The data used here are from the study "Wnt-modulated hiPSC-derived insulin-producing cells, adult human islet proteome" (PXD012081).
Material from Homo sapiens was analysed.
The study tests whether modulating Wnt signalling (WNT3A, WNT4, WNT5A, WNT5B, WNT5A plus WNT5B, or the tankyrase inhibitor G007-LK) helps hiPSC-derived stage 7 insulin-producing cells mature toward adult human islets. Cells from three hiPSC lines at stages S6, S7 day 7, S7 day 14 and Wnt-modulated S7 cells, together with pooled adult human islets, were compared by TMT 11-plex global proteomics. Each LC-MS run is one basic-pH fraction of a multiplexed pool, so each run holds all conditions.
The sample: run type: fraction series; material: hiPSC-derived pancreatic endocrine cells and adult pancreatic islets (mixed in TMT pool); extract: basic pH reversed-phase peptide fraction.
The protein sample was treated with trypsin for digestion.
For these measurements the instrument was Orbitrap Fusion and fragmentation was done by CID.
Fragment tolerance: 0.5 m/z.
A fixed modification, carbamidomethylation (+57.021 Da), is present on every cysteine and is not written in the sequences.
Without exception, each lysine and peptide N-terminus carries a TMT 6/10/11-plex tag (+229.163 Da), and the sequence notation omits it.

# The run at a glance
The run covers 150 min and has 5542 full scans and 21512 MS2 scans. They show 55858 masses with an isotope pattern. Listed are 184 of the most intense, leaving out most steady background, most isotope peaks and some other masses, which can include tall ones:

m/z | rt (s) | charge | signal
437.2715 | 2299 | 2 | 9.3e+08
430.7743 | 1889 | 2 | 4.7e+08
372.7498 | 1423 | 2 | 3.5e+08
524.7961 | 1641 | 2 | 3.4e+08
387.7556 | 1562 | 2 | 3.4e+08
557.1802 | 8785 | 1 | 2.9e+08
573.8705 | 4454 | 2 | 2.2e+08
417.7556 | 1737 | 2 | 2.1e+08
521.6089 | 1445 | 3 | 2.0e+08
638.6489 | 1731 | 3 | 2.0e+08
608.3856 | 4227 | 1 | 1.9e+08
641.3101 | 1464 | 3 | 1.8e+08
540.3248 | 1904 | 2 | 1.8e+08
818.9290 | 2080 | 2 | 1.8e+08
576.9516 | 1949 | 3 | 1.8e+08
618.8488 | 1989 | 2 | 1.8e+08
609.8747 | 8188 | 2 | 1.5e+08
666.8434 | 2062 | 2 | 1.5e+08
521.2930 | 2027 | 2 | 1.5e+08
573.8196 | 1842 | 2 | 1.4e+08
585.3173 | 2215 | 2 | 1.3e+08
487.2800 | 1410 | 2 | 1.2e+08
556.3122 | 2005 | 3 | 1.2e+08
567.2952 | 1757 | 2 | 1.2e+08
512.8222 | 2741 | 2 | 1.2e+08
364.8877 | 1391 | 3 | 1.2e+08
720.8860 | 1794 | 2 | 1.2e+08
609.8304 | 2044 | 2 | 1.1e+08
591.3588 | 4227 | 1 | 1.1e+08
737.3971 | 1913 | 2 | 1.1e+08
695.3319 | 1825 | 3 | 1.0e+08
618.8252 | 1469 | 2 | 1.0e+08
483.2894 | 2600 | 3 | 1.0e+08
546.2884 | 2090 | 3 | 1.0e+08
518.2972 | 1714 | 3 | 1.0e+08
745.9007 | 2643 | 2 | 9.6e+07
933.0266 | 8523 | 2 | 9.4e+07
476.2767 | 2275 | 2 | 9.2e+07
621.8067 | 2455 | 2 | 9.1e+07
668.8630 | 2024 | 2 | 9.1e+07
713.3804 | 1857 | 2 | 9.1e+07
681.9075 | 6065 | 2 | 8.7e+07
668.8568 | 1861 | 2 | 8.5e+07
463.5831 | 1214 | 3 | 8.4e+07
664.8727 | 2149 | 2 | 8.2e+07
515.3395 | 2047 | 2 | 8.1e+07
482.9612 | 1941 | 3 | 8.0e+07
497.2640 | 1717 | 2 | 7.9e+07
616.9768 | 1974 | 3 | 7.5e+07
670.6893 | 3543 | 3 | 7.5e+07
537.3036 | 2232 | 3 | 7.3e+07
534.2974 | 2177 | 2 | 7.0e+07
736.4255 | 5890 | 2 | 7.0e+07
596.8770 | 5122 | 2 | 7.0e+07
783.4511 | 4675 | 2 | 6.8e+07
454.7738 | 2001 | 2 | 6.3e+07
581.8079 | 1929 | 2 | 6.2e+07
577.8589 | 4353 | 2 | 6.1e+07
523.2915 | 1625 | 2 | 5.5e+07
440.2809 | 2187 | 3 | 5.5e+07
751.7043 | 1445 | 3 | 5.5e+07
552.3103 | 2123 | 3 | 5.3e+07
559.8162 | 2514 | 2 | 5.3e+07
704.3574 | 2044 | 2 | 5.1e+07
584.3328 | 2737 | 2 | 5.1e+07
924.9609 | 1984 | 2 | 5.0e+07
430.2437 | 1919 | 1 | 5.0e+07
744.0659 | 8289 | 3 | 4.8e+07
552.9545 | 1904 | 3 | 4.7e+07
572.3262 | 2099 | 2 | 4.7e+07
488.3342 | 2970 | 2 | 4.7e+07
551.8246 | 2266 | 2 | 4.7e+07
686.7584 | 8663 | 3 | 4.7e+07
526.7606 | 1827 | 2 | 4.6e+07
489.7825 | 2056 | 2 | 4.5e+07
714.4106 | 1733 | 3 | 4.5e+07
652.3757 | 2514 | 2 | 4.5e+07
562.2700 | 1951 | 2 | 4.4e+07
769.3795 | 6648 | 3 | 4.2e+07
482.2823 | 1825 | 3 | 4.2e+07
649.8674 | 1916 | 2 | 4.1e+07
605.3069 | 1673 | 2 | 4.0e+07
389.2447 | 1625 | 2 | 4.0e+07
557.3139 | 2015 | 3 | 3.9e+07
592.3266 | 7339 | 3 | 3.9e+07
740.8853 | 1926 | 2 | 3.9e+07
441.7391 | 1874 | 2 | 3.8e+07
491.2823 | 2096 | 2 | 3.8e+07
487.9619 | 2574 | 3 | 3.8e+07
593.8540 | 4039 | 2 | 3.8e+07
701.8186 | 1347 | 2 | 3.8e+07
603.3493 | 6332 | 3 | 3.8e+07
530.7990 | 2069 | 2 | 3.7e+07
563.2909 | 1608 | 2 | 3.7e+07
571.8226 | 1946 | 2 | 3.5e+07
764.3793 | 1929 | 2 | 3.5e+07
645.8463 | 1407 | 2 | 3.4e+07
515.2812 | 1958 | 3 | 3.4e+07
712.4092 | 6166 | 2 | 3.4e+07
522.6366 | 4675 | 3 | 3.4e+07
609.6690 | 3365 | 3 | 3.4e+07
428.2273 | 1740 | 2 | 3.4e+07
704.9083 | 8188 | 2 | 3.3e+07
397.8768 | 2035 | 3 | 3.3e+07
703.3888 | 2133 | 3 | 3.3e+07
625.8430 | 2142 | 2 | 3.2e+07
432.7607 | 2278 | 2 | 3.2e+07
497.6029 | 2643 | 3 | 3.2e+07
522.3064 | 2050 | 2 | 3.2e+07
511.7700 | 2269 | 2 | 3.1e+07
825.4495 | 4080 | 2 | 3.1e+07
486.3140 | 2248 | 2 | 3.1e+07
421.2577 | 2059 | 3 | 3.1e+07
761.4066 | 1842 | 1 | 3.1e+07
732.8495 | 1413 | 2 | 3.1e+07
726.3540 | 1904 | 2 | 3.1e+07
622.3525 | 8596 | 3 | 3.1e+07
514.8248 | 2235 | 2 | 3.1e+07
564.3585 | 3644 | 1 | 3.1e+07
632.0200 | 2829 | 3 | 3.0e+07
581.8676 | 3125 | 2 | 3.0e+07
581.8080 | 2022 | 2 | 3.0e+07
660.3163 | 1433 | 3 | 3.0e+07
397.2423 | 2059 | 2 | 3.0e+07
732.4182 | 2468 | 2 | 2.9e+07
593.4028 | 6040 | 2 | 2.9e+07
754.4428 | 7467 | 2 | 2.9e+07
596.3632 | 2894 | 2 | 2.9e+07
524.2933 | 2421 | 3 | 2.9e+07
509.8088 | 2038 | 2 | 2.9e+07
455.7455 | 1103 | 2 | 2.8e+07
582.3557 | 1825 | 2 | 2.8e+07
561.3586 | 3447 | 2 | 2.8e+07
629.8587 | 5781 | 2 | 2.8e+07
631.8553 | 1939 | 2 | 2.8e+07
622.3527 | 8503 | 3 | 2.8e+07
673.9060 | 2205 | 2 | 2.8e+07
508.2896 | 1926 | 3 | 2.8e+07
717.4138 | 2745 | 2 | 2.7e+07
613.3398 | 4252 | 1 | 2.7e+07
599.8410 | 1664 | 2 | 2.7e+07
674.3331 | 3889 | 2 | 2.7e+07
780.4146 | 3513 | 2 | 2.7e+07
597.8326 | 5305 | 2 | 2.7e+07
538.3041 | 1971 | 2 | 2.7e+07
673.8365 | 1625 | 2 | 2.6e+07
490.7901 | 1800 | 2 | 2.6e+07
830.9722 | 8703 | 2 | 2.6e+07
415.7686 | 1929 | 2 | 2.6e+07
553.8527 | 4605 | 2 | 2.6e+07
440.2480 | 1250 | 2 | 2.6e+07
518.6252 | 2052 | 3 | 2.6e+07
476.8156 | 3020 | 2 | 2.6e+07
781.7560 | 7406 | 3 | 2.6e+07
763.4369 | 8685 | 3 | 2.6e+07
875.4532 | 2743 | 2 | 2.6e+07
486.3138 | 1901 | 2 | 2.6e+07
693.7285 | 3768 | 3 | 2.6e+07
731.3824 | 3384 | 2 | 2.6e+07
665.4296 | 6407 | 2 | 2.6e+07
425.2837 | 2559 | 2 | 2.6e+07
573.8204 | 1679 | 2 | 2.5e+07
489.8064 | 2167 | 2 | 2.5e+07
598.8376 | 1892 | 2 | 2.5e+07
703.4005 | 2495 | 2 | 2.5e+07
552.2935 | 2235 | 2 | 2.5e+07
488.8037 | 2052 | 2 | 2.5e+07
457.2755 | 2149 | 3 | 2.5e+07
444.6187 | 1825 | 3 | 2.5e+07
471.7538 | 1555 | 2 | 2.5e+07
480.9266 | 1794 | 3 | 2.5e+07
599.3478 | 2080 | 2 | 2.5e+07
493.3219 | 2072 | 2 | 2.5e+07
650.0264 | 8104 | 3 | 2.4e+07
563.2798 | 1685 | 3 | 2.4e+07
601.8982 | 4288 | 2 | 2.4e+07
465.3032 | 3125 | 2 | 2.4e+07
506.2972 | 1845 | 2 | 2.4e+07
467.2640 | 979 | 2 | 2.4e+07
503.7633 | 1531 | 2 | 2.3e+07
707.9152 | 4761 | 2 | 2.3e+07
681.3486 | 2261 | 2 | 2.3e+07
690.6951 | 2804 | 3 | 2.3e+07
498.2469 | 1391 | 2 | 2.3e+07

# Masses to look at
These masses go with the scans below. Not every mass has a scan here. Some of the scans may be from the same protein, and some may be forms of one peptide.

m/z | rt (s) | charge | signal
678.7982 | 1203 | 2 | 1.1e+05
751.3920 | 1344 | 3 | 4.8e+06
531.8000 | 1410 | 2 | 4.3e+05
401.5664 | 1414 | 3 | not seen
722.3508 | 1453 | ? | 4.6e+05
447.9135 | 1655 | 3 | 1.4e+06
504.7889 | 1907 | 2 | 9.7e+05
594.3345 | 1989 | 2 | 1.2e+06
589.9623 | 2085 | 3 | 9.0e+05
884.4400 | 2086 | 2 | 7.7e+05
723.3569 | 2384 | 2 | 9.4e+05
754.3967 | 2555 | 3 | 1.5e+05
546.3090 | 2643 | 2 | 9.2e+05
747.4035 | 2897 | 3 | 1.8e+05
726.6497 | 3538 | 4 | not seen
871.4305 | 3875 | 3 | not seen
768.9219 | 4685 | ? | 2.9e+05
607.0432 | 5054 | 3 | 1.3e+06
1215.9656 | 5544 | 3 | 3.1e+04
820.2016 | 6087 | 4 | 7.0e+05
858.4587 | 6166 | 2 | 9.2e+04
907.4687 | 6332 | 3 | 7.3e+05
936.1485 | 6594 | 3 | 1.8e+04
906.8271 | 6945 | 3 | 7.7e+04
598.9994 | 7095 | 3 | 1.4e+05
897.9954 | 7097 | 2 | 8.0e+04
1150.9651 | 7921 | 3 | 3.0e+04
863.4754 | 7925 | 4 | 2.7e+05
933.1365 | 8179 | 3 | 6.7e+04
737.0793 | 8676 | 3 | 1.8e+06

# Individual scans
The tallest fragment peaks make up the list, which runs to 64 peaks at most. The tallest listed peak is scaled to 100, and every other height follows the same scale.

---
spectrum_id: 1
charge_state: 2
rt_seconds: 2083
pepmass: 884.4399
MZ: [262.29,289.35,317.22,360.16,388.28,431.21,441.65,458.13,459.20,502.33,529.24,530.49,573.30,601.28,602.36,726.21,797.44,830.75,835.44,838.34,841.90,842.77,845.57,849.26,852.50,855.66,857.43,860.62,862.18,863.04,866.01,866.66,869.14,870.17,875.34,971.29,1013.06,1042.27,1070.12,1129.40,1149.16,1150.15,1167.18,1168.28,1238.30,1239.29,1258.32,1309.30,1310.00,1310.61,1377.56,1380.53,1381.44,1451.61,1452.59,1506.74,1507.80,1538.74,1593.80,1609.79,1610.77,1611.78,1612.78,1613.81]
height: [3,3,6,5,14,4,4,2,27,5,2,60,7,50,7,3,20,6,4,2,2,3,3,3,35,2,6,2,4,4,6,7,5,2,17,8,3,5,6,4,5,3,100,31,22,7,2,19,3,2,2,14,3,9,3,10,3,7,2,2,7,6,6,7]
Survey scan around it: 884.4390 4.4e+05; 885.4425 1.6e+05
Peak assignments:
  262.29 y2 +SR
  726.21 y6
  797.44 y7 +A
  1167.18 y11
  1238.30 y12 +A
  1309.30 y13 +A
  1380.53 y14 +A
  1451.61 y15 +A
  317.22 b1 +S
  388.28 b2 +A
  459.20 b3 +A
  530.49 b4 +A
  601.28 b5 +A
  971.29 b9
  1042.27 b10 +A
  1129.40 b11 +S
  1377.56 b13 +FT
  1506.74 b14 +E
  1593.80 b15 +S
  360.16 a2
  431.21 a3
  502.33 a4
  573.30 a5
  875.34 precursor-H2O²⁺
  602.36 b5 isotope
  1168.28 y11 isotope
  1239.29 y12 isotope
  1381.44 y14 isotope
  1452.59 y15 isotope
  1507.80 b14 isotope
What it could be:
  SAAAAPGSEASFTESR | very high, 99%

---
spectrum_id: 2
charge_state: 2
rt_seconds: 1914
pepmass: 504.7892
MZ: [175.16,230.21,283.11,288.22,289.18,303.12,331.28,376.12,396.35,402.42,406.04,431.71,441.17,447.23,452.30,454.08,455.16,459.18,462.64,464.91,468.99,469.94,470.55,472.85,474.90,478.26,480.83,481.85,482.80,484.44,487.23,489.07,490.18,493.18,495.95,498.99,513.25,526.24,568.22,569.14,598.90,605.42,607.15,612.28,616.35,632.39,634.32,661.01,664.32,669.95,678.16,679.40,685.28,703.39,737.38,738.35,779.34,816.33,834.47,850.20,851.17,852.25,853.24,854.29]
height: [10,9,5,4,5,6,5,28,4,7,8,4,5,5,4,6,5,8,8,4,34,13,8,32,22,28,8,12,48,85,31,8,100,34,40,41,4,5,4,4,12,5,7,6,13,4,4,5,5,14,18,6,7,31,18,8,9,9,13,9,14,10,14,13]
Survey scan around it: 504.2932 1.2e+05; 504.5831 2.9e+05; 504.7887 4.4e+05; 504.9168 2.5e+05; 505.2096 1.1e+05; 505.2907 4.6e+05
Peak assignments:
  175.16 y1 +R
  331.28 b1 +T
  616.35 b4 +ATL
  703.39 b5 +S
  834.47 b6 +M
  288.22 y2-H2O
  289.18 y2-NH3
  376.12 y3-NH3
  685.28 b5-H2O
  816.33 b6-H2O
  303.12 a1
  495.95 precursor-H2O²⁺
What it could be:
  TATLSMR | high, 95%

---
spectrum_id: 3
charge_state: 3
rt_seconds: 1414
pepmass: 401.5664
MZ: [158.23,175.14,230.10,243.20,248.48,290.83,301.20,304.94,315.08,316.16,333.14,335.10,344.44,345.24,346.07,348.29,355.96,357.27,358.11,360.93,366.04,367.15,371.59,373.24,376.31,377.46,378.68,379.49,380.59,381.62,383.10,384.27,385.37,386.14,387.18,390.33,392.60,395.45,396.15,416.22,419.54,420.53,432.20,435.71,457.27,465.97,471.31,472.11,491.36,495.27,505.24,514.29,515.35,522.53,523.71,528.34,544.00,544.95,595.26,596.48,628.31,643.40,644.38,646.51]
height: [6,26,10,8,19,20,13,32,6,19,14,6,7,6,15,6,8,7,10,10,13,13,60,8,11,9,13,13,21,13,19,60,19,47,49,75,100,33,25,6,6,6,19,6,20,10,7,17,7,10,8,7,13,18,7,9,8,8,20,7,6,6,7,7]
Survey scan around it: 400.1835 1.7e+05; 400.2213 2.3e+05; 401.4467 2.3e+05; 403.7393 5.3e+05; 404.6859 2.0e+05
Peak assignments:
  175.14 y1 +R
  333.14 y3 +AS
  432.20 y4 +V
  595.26 y5 +Y
  495.27 b2 +HQ
  304.94 b3²⁺ +L
  386.14 b4²⁺ +Y
  435.71 b5²⁺ +V
  471.31 b6²⁺ +A
  315.08 y3-H2O
  316.16 y3-NH3
  395.45 precursor-H2O³⁺
What it could be:
  HQLYVASR | very high, 99%

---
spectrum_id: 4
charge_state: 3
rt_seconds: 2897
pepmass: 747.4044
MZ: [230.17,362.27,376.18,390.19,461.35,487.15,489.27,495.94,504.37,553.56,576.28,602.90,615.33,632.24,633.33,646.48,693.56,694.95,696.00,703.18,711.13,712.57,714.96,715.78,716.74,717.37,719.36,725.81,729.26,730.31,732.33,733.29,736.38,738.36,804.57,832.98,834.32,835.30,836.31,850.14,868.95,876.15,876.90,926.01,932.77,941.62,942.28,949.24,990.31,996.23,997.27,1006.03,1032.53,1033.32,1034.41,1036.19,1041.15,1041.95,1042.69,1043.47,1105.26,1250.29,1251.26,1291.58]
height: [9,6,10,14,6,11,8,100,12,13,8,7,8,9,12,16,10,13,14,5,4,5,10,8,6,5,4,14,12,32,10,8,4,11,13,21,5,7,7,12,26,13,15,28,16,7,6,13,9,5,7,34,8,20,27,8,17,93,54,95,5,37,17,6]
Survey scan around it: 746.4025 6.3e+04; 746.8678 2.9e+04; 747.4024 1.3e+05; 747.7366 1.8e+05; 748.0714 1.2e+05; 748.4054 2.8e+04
Peak assignments:
  376.18 y1 +K
  504.37 y2 +Q
  633.33 y3 +E
  990.31 y4 +K
  495.94 y4²⁺
  602.90 y6²⁺ +VD
  1291.58 y7 +S
  646.48 y7²⁺
  696.00 y8²⁺ +V
  832.98 y10²⁺ +CN
  876.90 y11²⁺ +S
  926.01 y12²⁺ +V
  390.19 b1 +C
  489.27 b2 +V
  576.28 b3 +S
  736.38 b4 +C
  850.14 b5 +N
  949.24 b6 +V
  1036.19 b7 +S
  1250.29 b9 +VD
  804.57 b10²⁺ +K
  868.95 b11²⁺ +E
  932.77 b12²⁺ +Q
  487.15 y2-NH3
  615.33 y3-H2O
  1251.26 b9 isotope
What it could be:
  CVSCNVSVDKEQK | very high, 99%

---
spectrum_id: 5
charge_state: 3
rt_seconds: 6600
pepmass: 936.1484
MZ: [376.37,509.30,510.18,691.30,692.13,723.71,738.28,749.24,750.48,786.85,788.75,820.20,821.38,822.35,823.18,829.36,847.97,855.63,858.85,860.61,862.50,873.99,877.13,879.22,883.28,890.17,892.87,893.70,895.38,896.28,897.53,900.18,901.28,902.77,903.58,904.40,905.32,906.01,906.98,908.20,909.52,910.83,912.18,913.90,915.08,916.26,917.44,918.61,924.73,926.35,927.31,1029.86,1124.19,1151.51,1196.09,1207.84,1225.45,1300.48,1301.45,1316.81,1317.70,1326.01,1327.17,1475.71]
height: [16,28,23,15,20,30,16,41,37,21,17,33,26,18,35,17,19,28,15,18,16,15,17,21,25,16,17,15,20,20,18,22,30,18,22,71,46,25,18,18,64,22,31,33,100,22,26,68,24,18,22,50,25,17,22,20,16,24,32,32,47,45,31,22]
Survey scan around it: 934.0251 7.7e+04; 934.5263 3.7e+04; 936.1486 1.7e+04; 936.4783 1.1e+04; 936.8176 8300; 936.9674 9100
Peak assignments:
  918.61 y6
  509.30 y7²⁺ +V
  1300.48 y10 +PAD
  738.28 y12²⁺ +SS
  901.28 y15²⁺ +QVV
  1029.86 y18²⁺ +AGE
  1151.51 y20²⁺ +QD
  749.24 b4
  820.20 b5 +A
  877.13 b6 +G
  895.38 b15²⁺
  1316.81 b21²⁺
What it could be:
  EFQDAGEQVVSSPADVAEKADR | very high, 99%

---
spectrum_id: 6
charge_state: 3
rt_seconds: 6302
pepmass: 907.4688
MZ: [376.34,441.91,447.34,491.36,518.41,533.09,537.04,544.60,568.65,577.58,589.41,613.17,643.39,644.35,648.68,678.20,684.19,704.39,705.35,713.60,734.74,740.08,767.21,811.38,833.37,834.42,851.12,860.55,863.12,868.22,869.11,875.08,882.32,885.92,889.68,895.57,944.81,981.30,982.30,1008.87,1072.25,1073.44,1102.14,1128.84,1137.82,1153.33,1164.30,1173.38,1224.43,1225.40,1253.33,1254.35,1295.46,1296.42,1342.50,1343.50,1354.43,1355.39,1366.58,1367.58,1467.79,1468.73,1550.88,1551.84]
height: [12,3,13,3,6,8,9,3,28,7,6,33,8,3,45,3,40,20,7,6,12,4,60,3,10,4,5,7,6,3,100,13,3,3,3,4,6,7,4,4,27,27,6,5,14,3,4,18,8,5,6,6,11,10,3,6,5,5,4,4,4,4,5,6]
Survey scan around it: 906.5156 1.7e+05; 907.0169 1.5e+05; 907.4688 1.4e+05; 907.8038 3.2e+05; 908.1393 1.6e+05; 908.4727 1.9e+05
Peak assignments:
  376.34 y1 +K
  447.34 y2 +A
  518.41 y3 +A
  589.41 y4 +A
  704.39 y5 +D
  833.37 y6 +E
  1072.25 y9 +PAA
  537.04 y9²⁺
  1354.43 y11 +TT[+79.9663]
  643.39 b4
  811.38 b6 +PA
  882.32 b7 +A
  1224.43 b11
  613.17 b11²⁺
  1295.46 b12 +A
  648.68 b12²⁺
  1366.58 b13 +A
  684.19 b13²⁺
  1467.79 b14 +T
  734.74 b14²⁺
  1102.14 b21²⁺
  1550.88 b15-H3PO4
  895.57 b18-H3PO4²⁺
  1137.82 b22²⁺ or y22-H2O²⁺
  1173.38 b23²⁺ or y23-H2O²⁺
  875.08 precursor-H3PO4³⁺
  644.35 b4 isotope
  705.35 y5 isotope
  834.42 y6 isotope
  1225.40 b11 isotope
  1296.42 b12 isotope
  1355.39 y11 isotope
  1367.58 b13 isotope
What it could be:
  QADVPAAVTAAAATT[+79.9663]PAAEDAAAK | high, 95%

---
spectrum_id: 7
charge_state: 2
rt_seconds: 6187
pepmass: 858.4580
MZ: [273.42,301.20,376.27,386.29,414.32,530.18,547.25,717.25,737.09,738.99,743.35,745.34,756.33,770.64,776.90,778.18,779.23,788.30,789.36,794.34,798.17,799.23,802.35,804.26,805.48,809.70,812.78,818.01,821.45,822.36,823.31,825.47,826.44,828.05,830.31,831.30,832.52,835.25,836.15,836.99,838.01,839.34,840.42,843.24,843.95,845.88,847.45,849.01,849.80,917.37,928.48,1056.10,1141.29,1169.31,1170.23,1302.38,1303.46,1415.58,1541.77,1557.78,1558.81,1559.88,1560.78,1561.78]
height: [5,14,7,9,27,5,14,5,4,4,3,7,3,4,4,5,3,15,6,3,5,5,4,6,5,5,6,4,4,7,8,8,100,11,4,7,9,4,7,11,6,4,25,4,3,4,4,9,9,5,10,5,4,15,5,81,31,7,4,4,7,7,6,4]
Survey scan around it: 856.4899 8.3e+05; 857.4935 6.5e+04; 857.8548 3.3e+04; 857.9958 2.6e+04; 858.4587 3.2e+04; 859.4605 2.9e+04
Peak assignments:
  547.25 y4
  717.25 y6 +GL
  788.30 y7 +A
  917.37 y8 +E
  1302.38 y11 +PCQ
  1415.58 y12 +I
  301.20 b1 +A
  414.32 b2 +I
  799.23 b5 +PCQ
  928.48 b6 +E
  1169.31 b9 +AGL
  1541.77 b12 +PFQ
  530.18 y4-NH3
  386.29 a2
  789.36 y7 isotope
  1170.23 b9 isotope
  1303.46 y11 isotope
What it could be:
  AIPCQEAGLPFQR | very high, 99%

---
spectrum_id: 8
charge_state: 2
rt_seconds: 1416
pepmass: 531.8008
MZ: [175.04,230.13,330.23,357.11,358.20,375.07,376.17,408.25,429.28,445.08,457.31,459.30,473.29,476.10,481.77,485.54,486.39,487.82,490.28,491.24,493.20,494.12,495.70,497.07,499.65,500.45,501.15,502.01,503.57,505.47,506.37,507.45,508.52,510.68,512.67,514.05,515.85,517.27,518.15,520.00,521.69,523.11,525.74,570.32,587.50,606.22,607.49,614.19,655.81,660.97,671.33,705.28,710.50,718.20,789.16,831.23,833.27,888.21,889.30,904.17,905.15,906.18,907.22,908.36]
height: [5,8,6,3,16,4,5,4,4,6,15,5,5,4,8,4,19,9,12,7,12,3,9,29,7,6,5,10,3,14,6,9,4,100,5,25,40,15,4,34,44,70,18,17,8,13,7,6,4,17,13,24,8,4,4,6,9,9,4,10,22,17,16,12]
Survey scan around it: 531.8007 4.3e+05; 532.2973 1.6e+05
Peak assignments:
  175.04 y1 +R
  493.20 y4 +TCG
  606.22 y5 +L
  705.28 y6 +V
  358.20 b1 +Q
  457.31 b2 +V
  570.32 b3 +L
  671.33 b4 +T
  375.07 y3-NH3
  476.10 y4-NH3
  330.23 a1
  429.28 a2
  523.11 precursor-H2O²⁺
  494.12 y4 isotope
What it could be:
  QVLTCGR | very high, 99%

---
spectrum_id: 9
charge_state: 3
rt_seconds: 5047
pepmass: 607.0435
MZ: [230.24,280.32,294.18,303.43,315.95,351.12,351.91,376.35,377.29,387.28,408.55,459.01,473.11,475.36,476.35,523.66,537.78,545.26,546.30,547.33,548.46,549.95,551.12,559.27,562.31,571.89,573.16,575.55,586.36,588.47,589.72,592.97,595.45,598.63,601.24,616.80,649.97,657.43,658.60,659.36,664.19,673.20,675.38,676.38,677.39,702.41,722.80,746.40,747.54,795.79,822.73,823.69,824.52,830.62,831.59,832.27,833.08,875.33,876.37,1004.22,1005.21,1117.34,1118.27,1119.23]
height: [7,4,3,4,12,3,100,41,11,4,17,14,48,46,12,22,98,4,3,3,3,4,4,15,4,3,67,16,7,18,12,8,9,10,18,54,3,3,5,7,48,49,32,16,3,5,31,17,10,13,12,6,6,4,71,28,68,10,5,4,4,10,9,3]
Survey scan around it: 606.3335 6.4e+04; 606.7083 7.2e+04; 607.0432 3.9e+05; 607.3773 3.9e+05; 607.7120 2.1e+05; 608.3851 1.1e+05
Peak assignments:
  376.35 y1 +K
  475.36 y2 +V
  588.47 y3 +L
  675.38 y4 +S
  746.40 y5 +A
  875.33 y6 +E
  702.41 b2 +KD
  351.91 b2²⁺
  408.55 b3²⁺ +I
  473.11 b4²⁺ +E
  537.78 b5²⁺ +E
  573.16 b6²⁺ +A
  673.20 b8²⁺ +SL
  722.80 b9²⁺ +V
  657.43 y4-H2O
  664.19 b8-H2O²⁺
  559.27 y8²⁺ or a1
  616.80 y9²⁺ or b7²⁺
  601.24 precursor-H2O³⁺
  377.29 y1 isotope
  476.35 y2 isotope
  676.38 y4 isotope
  747.54 y5 isotope
  876.37 y6 isotope
What it could be:
  KDIEEASLVK | very high, 99%

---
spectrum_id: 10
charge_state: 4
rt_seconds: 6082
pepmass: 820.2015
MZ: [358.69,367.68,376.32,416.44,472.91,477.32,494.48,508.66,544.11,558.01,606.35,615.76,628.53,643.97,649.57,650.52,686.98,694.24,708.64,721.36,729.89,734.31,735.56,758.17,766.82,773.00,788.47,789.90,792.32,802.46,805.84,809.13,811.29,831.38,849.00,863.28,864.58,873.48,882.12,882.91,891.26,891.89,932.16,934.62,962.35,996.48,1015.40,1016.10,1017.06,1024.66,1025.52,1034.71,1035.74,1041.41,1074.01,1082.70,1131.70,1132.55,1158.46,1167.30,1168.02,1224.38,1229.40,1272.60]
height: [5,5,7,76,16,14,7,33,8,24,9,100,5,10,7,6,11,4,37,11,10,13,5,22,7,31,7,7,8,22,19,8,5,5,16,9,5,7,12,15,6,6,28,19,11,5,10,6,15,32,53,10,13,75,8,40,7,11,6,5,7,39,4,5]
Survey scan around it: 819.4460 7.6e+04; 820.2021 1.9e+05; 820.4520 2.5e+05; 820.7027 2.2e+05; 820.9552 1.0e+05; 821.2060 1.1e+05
Peak assignments:
  376.32 y1 +K
  477.32 y2 +T
  606.35 y3 +E
  734.31 y4 +Q
  367.68 y4²⁺
  863.28 y5 +E
  962.35 y6 +V
  882.91 y11²⁺
  932.16 y12²⁺ +V
  996.48 y13²⁺ +E
  1025.52 y14²⁺ +G
  1082.70 y15²⁺ +N[+0.9840]
  1132.55 y16²⁺ +V
  1224.38 y18²⁺ +IA
  831.38 b3 +KED
  416.44 b3²⁺
  472.91 b4²⁺ +I
  508.66 b5²⁺ +A
  558.01 b6²⁺ +V
  643.97 b8²⁺ +N[+0.9840]G
  708.64 b9²⁺ +E
  758.17 b10²⁺ +V
  686.98 b13³⁺ +EGK
  729.89 b14³⁺ +E
  773.00 b15³⁺ +E
  805.84 b16³⁺ +V
  934.62 b19³⁺ +EQE
  809.13 y10-H2O²⁺
  873.48 y11-H2O²⁺
  1016.10 y14-H2O²⁺
  849.00 b17³⁺ or y19-H2O³⁺
What it could be:
  KEDIAVN[+0.9840]GEVEGKEEVEQETK | high, 95%

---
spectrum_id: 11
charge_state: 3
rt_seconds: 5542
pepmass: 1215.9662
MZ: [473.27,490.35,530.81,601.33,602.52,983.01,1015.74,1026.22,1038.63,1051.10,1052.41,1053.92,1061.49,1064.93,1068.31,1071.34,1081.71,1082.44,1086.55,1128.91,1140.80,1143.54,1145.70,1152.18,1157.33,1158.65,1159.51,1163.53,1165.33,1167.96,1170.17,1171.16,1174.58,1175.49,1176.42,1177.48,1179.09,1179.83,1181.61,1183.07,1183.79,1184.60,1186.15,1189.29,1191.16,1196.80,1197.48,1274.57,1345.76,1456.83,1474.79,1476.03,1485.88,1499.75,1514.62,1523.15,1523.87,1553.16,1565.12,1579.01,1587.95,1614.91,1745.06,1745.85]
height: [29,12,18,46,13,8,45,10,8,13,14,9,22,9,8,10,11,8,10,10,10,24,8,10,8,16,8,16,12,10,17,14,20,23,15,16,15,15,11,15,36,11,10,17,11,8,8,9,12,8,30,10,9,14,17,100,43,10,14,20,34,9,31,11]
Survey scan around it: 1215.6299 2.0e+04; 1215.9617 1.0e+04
Peak assignments:
  530.81 y5²⁺
  1345.76 y8 +AVD
  1474.79 y9 +E
  1587.95 y10 +I
  1523.15 y24²⁺
  601.33 b4
  1614.91 b14
  1186.15 b21²⁺
  1456.83 y9-H2O
  473.27 y2 or b3
  1015.74 y24³⁺ or y14²⁺
  602.52 b4 isotope
What it could be:
  ATAQPPTETGESSQAEENIEAVDETKPK via the M+1 peak | high, 85%

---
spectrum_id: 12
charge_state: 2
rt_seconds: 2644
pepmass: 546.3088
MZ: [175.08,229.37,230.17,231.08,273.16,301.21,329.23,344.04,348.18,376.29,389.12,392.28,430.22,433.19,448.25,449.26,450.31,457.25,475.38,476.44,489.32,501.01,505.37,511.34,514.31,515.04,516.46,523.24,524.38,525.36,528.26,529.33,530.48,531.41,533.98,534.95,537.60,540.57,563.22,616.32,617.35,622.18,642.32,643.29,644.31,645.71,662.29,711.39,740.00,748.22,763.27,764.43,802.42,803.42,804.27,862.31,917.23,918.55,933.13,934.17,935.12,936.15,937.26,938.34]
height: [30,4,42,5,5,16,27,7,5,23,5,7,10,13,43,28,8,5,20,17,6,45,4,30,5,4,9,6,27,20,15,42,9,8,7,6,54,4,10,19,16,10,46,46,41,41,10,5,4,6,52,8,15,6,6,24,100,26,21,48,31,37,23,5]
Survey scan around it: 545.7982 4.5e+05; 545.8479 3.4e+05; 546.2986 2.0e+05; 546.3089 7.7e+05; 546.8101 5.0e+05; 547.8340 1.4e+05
Peak assignments:
  175.08 y1 +R
  563.22 y4 +LCD
  662.29 y5 +V
  763.27 y6 +T
  329.23 b1 +V
  430.22 b2 +T
  529.33 b3 +V
  642.32 b4 +L
  802.42 b5 +C
  433.19 y3-NH3
  511.34 b3-H2O
  301.21 a1
  537.60 precursor-H2O²⁺
  530.48 b3 isotope
  764.43 y6 isotope
  803.42 b5 isotope
What it could be:
  VTVLCDR | very high, 99%

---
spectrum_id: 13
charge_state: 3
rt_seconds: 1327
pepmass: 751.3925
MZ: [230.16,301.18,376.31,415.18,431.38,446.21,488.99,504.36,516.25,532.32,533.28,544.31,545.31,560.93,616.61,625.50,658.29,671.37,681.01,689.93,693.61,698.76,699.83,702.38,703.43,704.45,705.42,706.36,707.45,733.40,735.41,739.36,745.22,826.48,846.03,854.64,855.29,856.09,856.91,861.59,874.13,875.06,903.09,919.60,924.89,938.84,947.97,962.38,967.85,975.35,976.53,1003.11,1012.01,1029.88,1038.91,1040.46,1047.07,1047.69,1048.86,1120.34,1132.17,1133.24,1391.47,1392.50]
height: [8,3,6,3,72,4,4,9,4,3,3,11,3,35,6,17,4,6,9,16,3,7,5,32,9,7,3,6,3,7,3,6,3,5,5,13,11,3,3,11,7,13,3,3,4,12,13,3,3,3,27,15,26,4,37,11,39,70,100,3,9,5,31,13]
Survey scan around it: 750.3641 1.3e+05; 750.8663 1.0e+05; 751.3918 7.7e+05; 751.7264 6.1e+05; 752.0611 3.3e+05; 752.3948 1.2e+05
Peak assignments:
  376.31 y1 +K
  504.36 y3 +GA
  861.59 y4 +K
  431.38 y4²⁺
  560.93 y7²⁺ +GSD
  625.50 y8²⁺ +E
  689.93 y9²⁺ +E
  826.48 y12²⁺ +GSE
  854.64 y13²⁺ +G
  919.60 y14²⁺ +E
  947.97 y15²⁺ +G
  301.18 b1 +A
  415.18 b3 +GG
  544.31 b4 +E
  658.29 b6 +GG
  1391.47 b13
  875.06 b14²⁺ +K
  938.84 b16²⁺ +GA
  681.01 y9-H2O²⁺
  516.25 a4
  976.53 y5 or y16²⁺
  545.31 b4 isotope
  1392.50 b13 isotope
What it could be:
  AGGEGGSEEEGSDKGAK | very high, 99%

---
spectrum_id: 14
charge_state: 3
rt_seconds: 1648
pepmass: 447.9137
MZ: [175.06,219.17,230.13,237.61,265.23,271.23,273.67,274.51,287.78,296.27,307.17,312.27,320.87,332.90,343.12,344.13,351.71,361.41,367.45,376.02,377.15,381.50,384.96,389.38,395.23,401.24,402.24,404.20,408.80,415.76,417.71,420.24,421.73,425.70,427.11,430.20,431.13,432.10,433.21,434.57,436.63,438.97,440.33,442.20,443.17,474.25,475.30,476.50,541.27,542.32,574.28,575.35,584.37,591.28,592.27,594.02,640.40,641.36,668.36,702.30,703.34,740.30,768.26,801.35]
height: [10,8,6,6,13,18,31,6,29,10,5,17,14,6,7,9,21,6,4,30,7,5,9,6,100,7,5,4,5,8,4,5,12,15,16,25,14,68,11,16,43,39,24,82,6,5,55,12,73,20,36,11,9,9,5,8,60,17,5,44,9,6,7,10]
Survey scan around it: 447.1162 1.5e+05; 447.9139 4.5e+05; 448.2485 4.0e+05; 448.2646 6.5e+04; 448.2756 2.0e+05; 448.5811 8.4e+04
Peak assignments:
  175.06 y1 +R
  312.27 y2 +H
  440.33 y3 +Q
  541.27 y4 +T
  271.23 y4²⁺
  640.40 y5 +V
  320.87 y5²⁺
  384.96 y6²⁺ +Q
  434.57 y7²⁺ +V
  361.41 b1 +M
  475.30 b2 +N
  574.28 b3 +V
  702.30 b4 +Q
  351.71 b4²⁺
  801.35 b5 +V
  401.24 b5²⁺
  584.37 b8²⁺ +TQH
  442.20 precursor-H2O³⁺
  542.32 y4 isotope
  575.35 b3 isotope
  641.36 y5 isotope
  703.34 b4 isotope
What it could be:
  MNVQVTQHR | very high, 99%

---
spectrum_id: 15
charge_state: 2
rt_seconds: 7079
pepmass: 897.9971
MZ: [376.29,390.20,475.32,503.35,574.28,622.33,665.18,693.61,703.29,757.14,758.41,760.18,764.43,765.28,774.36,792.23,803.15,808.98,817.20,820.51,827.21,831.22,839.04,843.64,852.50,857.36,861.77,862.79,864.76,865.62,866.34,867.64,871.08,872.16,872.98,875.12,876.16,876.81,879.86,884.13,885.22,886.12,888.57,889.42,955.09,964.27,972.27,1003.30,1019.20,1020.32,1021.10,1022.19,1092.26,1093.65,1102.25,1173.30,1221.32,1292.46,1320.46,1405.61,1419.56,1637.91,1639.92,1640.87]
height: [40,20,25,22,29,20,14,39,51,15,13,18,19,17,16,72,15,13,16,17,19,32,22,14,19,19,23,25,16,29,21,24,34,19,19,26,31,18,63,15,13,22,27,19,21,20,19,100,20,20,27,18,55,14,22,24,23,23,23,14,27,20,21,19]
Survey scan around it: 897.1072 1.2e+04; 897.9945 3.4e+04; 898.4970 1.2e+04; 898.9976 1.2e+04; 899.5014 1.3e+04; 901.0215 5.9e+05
Peak assignments:
  376.29 y1 +K
  475.32 y2 +V
  622.33 y3 +F
  693.61 y4 +A
  792.23 y5 +V
  964.27 y7 +GD
  1092.26 y9 +GA
  1221.32 y10 +E
  1292.46 y11 +A
  1405.61 y12 +L
  390.20 b1 +C
  503.35 b2 +L
  574.28 b3 +A
  703.29 b4 +E
  760.18 b5 +G
  831.22 b6 +A
  1003.30 b8 +GD
  1102.25 b9 +V
  1173.30 b10 +A
  1320.46 b11 +F
  1419.56 b12 +V
  774.36 y5-H2O
What it could be:
  CLAEGAGDVAFVK | very high, 99%

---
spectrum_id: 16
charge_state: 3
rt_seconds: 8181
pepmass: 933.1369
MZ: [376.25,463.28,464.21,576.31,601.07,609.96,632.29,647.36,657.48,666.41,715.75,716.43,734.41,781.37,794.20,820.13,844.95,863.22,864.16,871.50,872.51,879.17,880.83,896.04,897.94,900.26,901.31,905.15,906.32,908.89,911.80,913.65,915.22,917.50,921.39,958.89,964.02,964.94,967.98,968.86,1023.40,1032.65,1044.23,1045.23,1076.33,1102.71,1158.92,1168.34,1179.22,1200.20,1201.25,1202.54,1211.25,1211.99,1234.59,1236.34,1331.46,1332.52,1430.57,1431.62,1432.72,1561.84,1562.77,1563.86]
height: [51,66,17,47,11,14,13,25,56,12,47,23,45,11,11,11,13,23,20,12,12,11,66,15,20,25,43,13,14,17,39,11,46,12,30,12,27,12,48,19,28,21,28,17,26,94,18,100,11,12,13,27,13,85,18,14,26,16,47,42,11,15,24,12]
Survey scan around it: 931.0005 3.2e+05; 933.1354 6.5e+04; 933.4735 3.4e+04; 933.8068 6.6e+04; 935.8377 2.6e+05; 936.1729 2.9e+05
Peak assignments:
  376.25 y1 +K
  463.28 y2 +S
  576.31 y3 +L
  647.36 y4 +A
  734.41 y5 +S
  1234.59 y21²⁺
  794.20 b5
  1331.46 b10
  666.41 b10²⁺
  1430.57 b11 +V
  715.75 b11²⁺
  917.50 b15²⁺
  967.98 b16²⁺ +T
  1032.65 b17²⁺ +E
  1168.34 b20²⁺ +SAL
  1211.99 b21²⁺ +S
  1562.77 y13-NH3
  1023.40 b17-H2O²⁺
  1102.71 b19-H2O²⁺
  1202.54 b21-H2O²⁺
  781.37 b12²⁺ or y13-H2O²⁺
  958.89 y16²⁺ or b16-H2O²⁺
  464.21 y2 isotope
  1332.52 b10 isotope
  1431.62 b11 isotope
  1563.86 y13-NH3 isotope
What it could be:
  TGDQYSYSSLVMGSQTESALSK | very high, 99%

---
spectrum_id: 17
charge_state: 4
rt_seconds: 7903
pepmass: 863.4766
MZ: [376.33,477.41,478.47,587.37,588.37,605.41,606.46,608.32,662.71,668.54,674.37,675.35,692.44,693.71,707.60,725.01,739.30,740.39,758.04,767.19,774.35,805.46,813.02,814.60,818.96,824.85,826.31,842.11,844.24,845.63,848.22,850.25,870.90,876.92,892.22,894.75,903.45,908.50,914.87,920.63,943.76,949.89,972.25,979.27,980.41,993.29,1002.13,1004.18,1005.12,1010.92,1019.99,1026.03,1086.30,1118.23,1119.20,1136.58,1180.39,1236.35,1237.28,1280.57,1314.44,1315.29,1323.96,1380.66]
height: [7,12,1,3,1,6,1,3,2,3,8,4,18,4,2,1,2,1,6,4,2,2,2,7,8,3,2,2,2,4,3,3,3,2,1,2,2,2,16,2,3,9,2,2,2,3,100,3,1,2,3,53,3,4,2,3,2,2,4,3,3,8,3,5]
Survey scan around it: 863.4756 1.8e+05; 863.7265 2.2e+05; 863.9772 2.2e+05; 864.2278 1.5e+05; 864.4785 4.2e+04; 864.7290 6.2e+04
Peak assignments:
  376.33 y1 +K
  477.41 y2 +T
  605.41 y3 +Q
  692.44 y4 +S
  774.35 b5
  1002.13 b14²⁺
  1086.30 b16²⁺ +PA
  1136.58 b17²⁺ +T
  1180.39 b18²⁺ +S
  1323.96 b21²⁺ +ISS
  587.37 y3-H2O
  674.37 y15³⁺ or y4-H2O
  478.47 y2 isotope
  588.37 y3-H2O isotope
  606.46 y3 isotope
What it could be:
  SQESLTENPSETLKPATSISSISQTK | very high, 99%

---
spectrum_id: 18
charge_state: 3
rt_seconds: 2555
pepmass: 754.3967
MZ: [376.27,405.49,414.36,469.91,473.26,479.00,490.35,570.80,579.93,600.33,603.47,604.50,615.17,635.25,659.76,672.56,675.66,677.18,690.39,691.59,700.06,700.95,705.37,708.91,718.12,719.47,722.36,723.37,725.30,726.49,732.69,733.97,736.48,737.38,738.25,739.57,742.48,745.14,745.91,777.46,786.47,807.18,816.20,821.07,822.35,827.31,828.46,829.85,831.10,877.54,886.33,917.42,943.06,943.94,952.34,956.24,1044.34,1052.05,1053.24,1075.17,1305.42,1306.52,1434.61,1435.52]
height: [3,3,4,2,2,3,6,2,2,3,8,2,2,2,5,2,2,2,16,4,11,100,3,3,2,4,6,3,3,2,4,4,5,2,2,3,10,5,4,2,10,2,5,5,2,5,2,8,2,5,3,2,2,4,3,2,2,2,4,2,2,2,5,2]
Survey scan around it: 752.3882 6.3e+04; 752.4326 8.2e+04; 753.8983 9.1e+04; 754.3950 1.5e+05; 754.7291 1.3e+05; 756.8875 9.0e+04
Peak assignments:
  376.27 y1 +K
  490.35 y2 +N
  603.47 y3 +L
  690.39 y4 +S
  827.31 y5 +H
  414.36 y5²⁺
  952.34 y15²⁺
  600.33 b3 +QLE
  816.20 b5 +SE
  917.42 b6 +T
  1305.42 b10
  1434.61 b11 +E
  786.47 b12²⁺ +H
  829.85 b13²⁺ +S
  886.33 b14²⁺ +L
  708.91 b11-H2O²⁺
  604.50 y3 isotope
  828.46 y5 isotope
  1306.52 b10 isotope
  1435.52 b11 isotope
What it could be:
  QLESETGTTEEHSLNK | very high, 99%

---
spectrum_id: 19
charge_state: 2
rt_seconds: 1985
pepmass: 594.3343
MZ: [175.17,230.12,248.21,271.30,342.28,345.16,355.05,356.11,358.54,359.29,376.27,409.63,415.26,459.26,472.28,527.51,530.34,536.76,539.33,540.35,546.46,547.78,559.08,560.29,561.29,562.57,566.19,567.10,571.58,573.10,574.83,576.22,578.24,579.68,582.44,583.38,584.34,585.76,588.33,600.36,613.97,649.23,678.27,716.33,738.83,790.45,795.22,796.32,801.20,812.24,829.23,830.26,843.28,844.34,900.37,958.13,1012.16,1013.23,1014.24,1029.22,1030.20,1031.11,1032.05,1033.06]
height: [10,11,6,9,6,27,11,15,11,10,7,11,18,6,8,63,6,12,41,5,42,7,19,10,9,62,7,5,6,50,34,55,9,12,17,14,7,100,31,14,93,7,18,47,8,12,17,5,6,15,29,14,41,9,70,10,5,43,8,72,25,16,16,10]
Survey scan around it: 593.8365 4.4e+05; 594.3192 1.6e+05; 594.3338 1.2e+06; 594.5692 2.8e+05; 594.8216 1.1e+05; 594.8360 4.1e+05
Peak assignments:
  175.17 y1 +R
  472.28 y4 +LAL
  600.36 y5 +Q
  843.28 y7 +NE
  345.16 b1 +D
  459.26 b2 +N
  588.33 b3 +E
  716.33 b4 +Q
  829.23 b5 +L
  900.37 b6 +A
  1013.23 b7 +L
  342.28 y3-NH3
  812.24 b5-NH3
  830.26 b5 isotope
  844.34 y7 isotope
  1014.24 b7 isotope
What it could be:
  DNEQLALR | very high, 99%

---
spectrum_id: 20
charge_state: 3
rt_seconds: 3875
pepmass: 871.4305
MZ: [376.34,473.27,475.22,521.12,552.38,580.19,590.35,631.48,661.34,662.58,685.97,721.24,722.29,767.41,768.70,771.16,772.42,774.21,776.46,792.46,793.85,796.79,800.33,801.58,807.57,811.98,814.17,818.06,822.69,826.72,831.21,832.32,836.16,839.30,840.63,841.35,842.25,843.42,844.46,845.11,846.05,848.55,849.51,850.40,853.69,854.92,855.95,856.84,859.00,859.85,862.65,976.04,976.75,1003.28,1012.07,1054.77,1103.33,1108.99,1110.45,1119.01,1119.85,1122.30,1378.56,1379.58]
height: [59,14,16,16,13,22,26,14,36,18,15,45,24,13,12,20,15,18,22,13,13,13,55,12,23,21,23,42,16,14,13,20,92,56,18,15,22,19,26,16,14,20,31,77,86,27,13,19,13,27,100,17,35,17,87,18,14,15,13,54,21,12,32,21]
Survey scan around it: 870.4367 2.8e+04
Peak assignments:
  376.34 y1 +K
  475.22 y2 +V
  590.35 y3 +D
  661.34 y4 +A
  721.24 b4
  1378.56 b11
  811.98 b13²⁺ +ED
  976.75 b16²⁺ +SNQ
  1012.07 b17²⁺ +A
  1119.01 b19²⁺ +DV
  772.42 y5-NH3
  800.33 b5-H2O
  722.29 b4 isotope
  1379.58 b11 isotope
What it could be:
  SFEQPSSEASVEDSNQADVK | high, 90%

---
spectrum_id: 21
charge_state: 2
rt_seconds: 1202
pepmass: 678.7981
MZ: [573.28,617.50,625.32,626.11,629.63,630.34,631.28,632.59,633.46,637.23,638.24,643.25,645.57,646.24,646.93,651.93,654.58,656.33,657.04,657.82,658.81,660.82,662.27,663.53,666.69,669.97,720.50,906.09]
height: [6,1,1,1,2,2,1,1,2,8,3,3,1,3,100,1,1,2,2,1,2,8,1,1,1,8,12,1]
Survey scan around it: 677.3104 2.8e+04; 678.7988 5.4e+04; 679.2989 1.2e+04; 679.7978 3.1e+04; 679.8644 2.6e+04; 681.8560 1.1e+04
Peak assignments:
  637.23 y4
  720.50 b4
  669.97 precursor-H2O²⁺
  638.24 y4 isotope
What it could be:
  CQSDWM[+15.9949]ER | high, 90%

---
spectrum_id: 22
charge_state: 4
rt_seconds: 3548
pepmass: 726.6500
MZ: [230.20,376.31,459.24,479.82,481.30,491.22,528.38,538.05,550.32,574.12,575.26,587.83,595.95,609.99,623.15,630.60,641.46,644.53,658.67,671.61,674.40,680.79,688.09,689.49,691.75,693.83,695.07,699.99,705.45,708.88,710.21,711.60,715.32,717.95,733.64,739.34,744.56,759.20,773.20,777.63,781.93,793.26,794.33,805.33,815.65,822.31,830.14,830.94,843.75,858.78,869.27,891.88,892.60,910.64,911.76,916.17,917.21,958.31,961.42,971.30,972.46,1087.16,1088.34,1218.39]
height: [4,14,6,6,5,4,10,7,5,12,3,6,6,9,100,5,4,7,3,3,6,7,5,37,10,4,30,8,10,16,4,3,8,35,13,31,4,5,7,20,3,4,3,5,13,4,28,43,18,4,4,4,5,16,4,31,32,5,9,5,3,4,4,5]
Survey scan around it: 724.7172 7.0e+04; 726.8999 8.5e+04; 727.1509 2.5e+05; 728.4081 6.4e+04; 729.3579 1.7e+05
Peak assignments:
  376.31 y1 +K
  538.05 y5²⁺
  623.15 y7²⁺ +GI
  744.56 y9²⁺ +QD
  739.34 y13³⁺
  777.63 y14³⁺ +D
  459.24 b2 +ND
  574.12 b3 +D
  689.49 b4 +D
  587.83 b6²⁺ +QK
  644.53 b7²⁺ +I
  708.88 b8²⁺ +E
  773.20 b9²⁺ +Q
  843.75 b16³⁺
  575.26 b3 isotope
What it could be:
  NDDDQKIEQDGIKPEDK | very high, 99%

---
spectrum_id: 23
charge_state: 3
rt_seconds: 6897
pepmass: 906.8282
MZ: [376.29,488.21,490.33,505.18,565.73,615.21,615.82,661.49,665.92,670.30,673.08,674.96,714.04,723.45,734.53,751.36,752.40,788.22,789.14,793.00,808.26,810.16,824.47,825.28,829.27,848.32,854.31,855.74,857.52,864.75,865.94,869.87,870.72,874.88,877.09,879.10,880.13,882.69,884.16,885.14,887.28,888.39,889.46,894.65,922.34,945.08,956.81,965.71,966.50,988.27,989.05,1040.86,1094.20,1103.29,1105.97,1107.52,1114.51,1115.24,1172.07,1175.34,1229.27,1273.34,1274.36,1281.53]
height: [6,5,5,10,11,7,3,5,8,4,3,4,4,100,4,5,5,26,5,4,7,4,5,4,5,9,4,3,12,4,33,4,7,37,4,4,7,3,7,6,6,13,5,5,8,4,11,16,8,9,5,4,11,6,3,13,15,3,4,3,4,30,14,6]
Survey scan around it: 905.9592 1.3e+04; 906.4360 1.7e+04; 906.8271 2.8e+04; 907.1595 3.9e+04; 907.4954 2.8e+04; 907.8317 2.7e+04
Peak assignments:
  505.18 y2 +EK
  788.22 y5 +PAD
  988.27 y7 +LS
  1103.29 y8 +D
  1273.34 y10 +GL
  565.73 b6²⁺
  723.45 b9²⁺ +VTN[+0.9840]
  808.26 b11²⁺ +GL
  865.94 b12²⁺ +D
  922.34 b13²⁺ +L
  965.71 b14²⁺ +S
  1107.52 b17²⁺ +PAD
  956.81 b14-H2O²⁺
  789.14 y5 isotope
  1274.36 y10 isotope
What it could be:
  EEEKGVVTN[+0.9840]GLDLSPADEK | high, 95%

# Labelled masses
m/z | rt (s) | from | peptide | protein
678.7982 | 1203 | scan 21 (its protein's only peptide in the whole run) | CQSDWM[+15.9949]ER | TMEM87B (rests on one peptide)
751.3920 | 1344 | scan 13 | AGGEGGSEEEGSDKGAK | NEFM
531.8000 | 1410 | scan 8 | QVLTCGR | PIK3C2B
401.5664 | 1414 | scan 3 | HQLYVASR | SEMA3B
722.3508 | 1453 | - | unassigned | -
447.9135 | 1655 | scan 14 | MNVQVTQHR | ZNF638
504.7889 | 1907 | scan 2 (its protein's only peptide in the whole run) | TATLSMR | BNIP3 (rests on one peptide)
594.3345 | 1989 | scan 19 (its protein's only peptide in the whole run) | DNEQLALR | VWA5B2 (rests on one peptide)
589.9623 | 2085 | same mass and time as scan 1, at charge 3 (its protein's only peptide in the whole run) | SAAAAPGSEASFTESR | ZNF608 (rests on one peptide)
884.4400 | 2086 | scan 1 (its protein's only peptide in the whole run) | SAAAAPGSEASFTESR | ZNF608 (rests on one peptide)
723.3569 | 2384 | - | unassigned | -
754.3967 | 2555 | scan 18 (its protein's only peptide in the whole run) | QLESETGTTEEHSLNK | FCHSD2 (rests on one peptide)
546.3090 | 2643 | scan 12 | VTVLCDR | PIK3C2B
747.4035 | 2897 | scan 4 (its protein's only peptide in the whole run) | CVSCNVSVDKEQK | MIS18A (rests on one peptide)
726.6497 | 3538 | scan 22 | NDDDQKIEQDGIKPEDK | GAP43
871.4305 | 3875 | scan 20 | SFEQPSSEASVEDSNQADVK | DMXL1
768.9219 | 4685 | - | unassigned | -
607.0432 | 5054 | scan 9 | KDIEEASLVK | NEFM
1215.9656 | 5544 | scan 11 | ATAQPPTETGESSQAEENIEAVDETKPK via the M+1 peak | GAP43
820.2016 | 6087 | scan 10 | KEDIAVN[+0.9840]GEVEGKEEVEQETK | NEFM
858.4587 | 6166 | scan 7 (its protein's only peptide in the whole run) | AIPCQEAGLPFQR | MPP3 (rests on one peptide)
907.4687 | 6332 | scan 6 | QADVPAAVTAAAATT[+79.9663]PAAEDAAAK | GAP43
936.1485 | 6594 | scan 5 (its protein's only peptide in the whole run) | EFQDAGEQVVSSPADVAEKADR | HIBADH (rests on one peptide)
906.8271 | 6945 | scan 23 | EEEKGVVTN[+0.9840]GLDLSPADEK | NEFM
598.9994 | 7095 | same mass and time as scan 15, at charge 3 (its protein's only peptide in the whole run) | CLAEGAGDVAFVK | MELTF (rests on one peptide)
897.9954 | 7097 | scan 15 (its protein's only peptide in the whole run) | CLAEGAGDVAFVK | MELTF (rests on one peptide)
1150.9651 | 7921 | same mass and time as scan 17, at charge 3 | SQESLTENPSETLKPATSISSISQTK | NBEA
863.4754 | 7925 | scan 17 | SQESLTENPSETLKPATSISSISQTK | NBEA
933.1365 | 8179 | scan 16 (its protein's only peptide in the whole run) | TGDQYSYSSLVMGSQTESALSK | LCOR (rests on one peptide)
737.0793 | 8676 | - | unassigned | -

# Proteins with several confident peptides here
- Scans 6, 11 and 22: 3 peptides of Neuromodulin (GAP43, P17677). These scans cover residues 14-30 and 167-218 of its 238 residues.
- Scans 8 and 12: 2 peptides of Phosphatidylinositol 4-phosphate 3-kinase C2 domain-containing subunit beta (PIK3C2B, O00750). These scans cover residues 380-386 and 745-751 of its 1634 residues.
- Scans 9, 10, 13 and 23: 4 peptides of Neurofilament medium polypeptide (NEFM, P07197). These scans cover residues 208-217, 777-793, 797-817 and 824-842 of its 916 residues.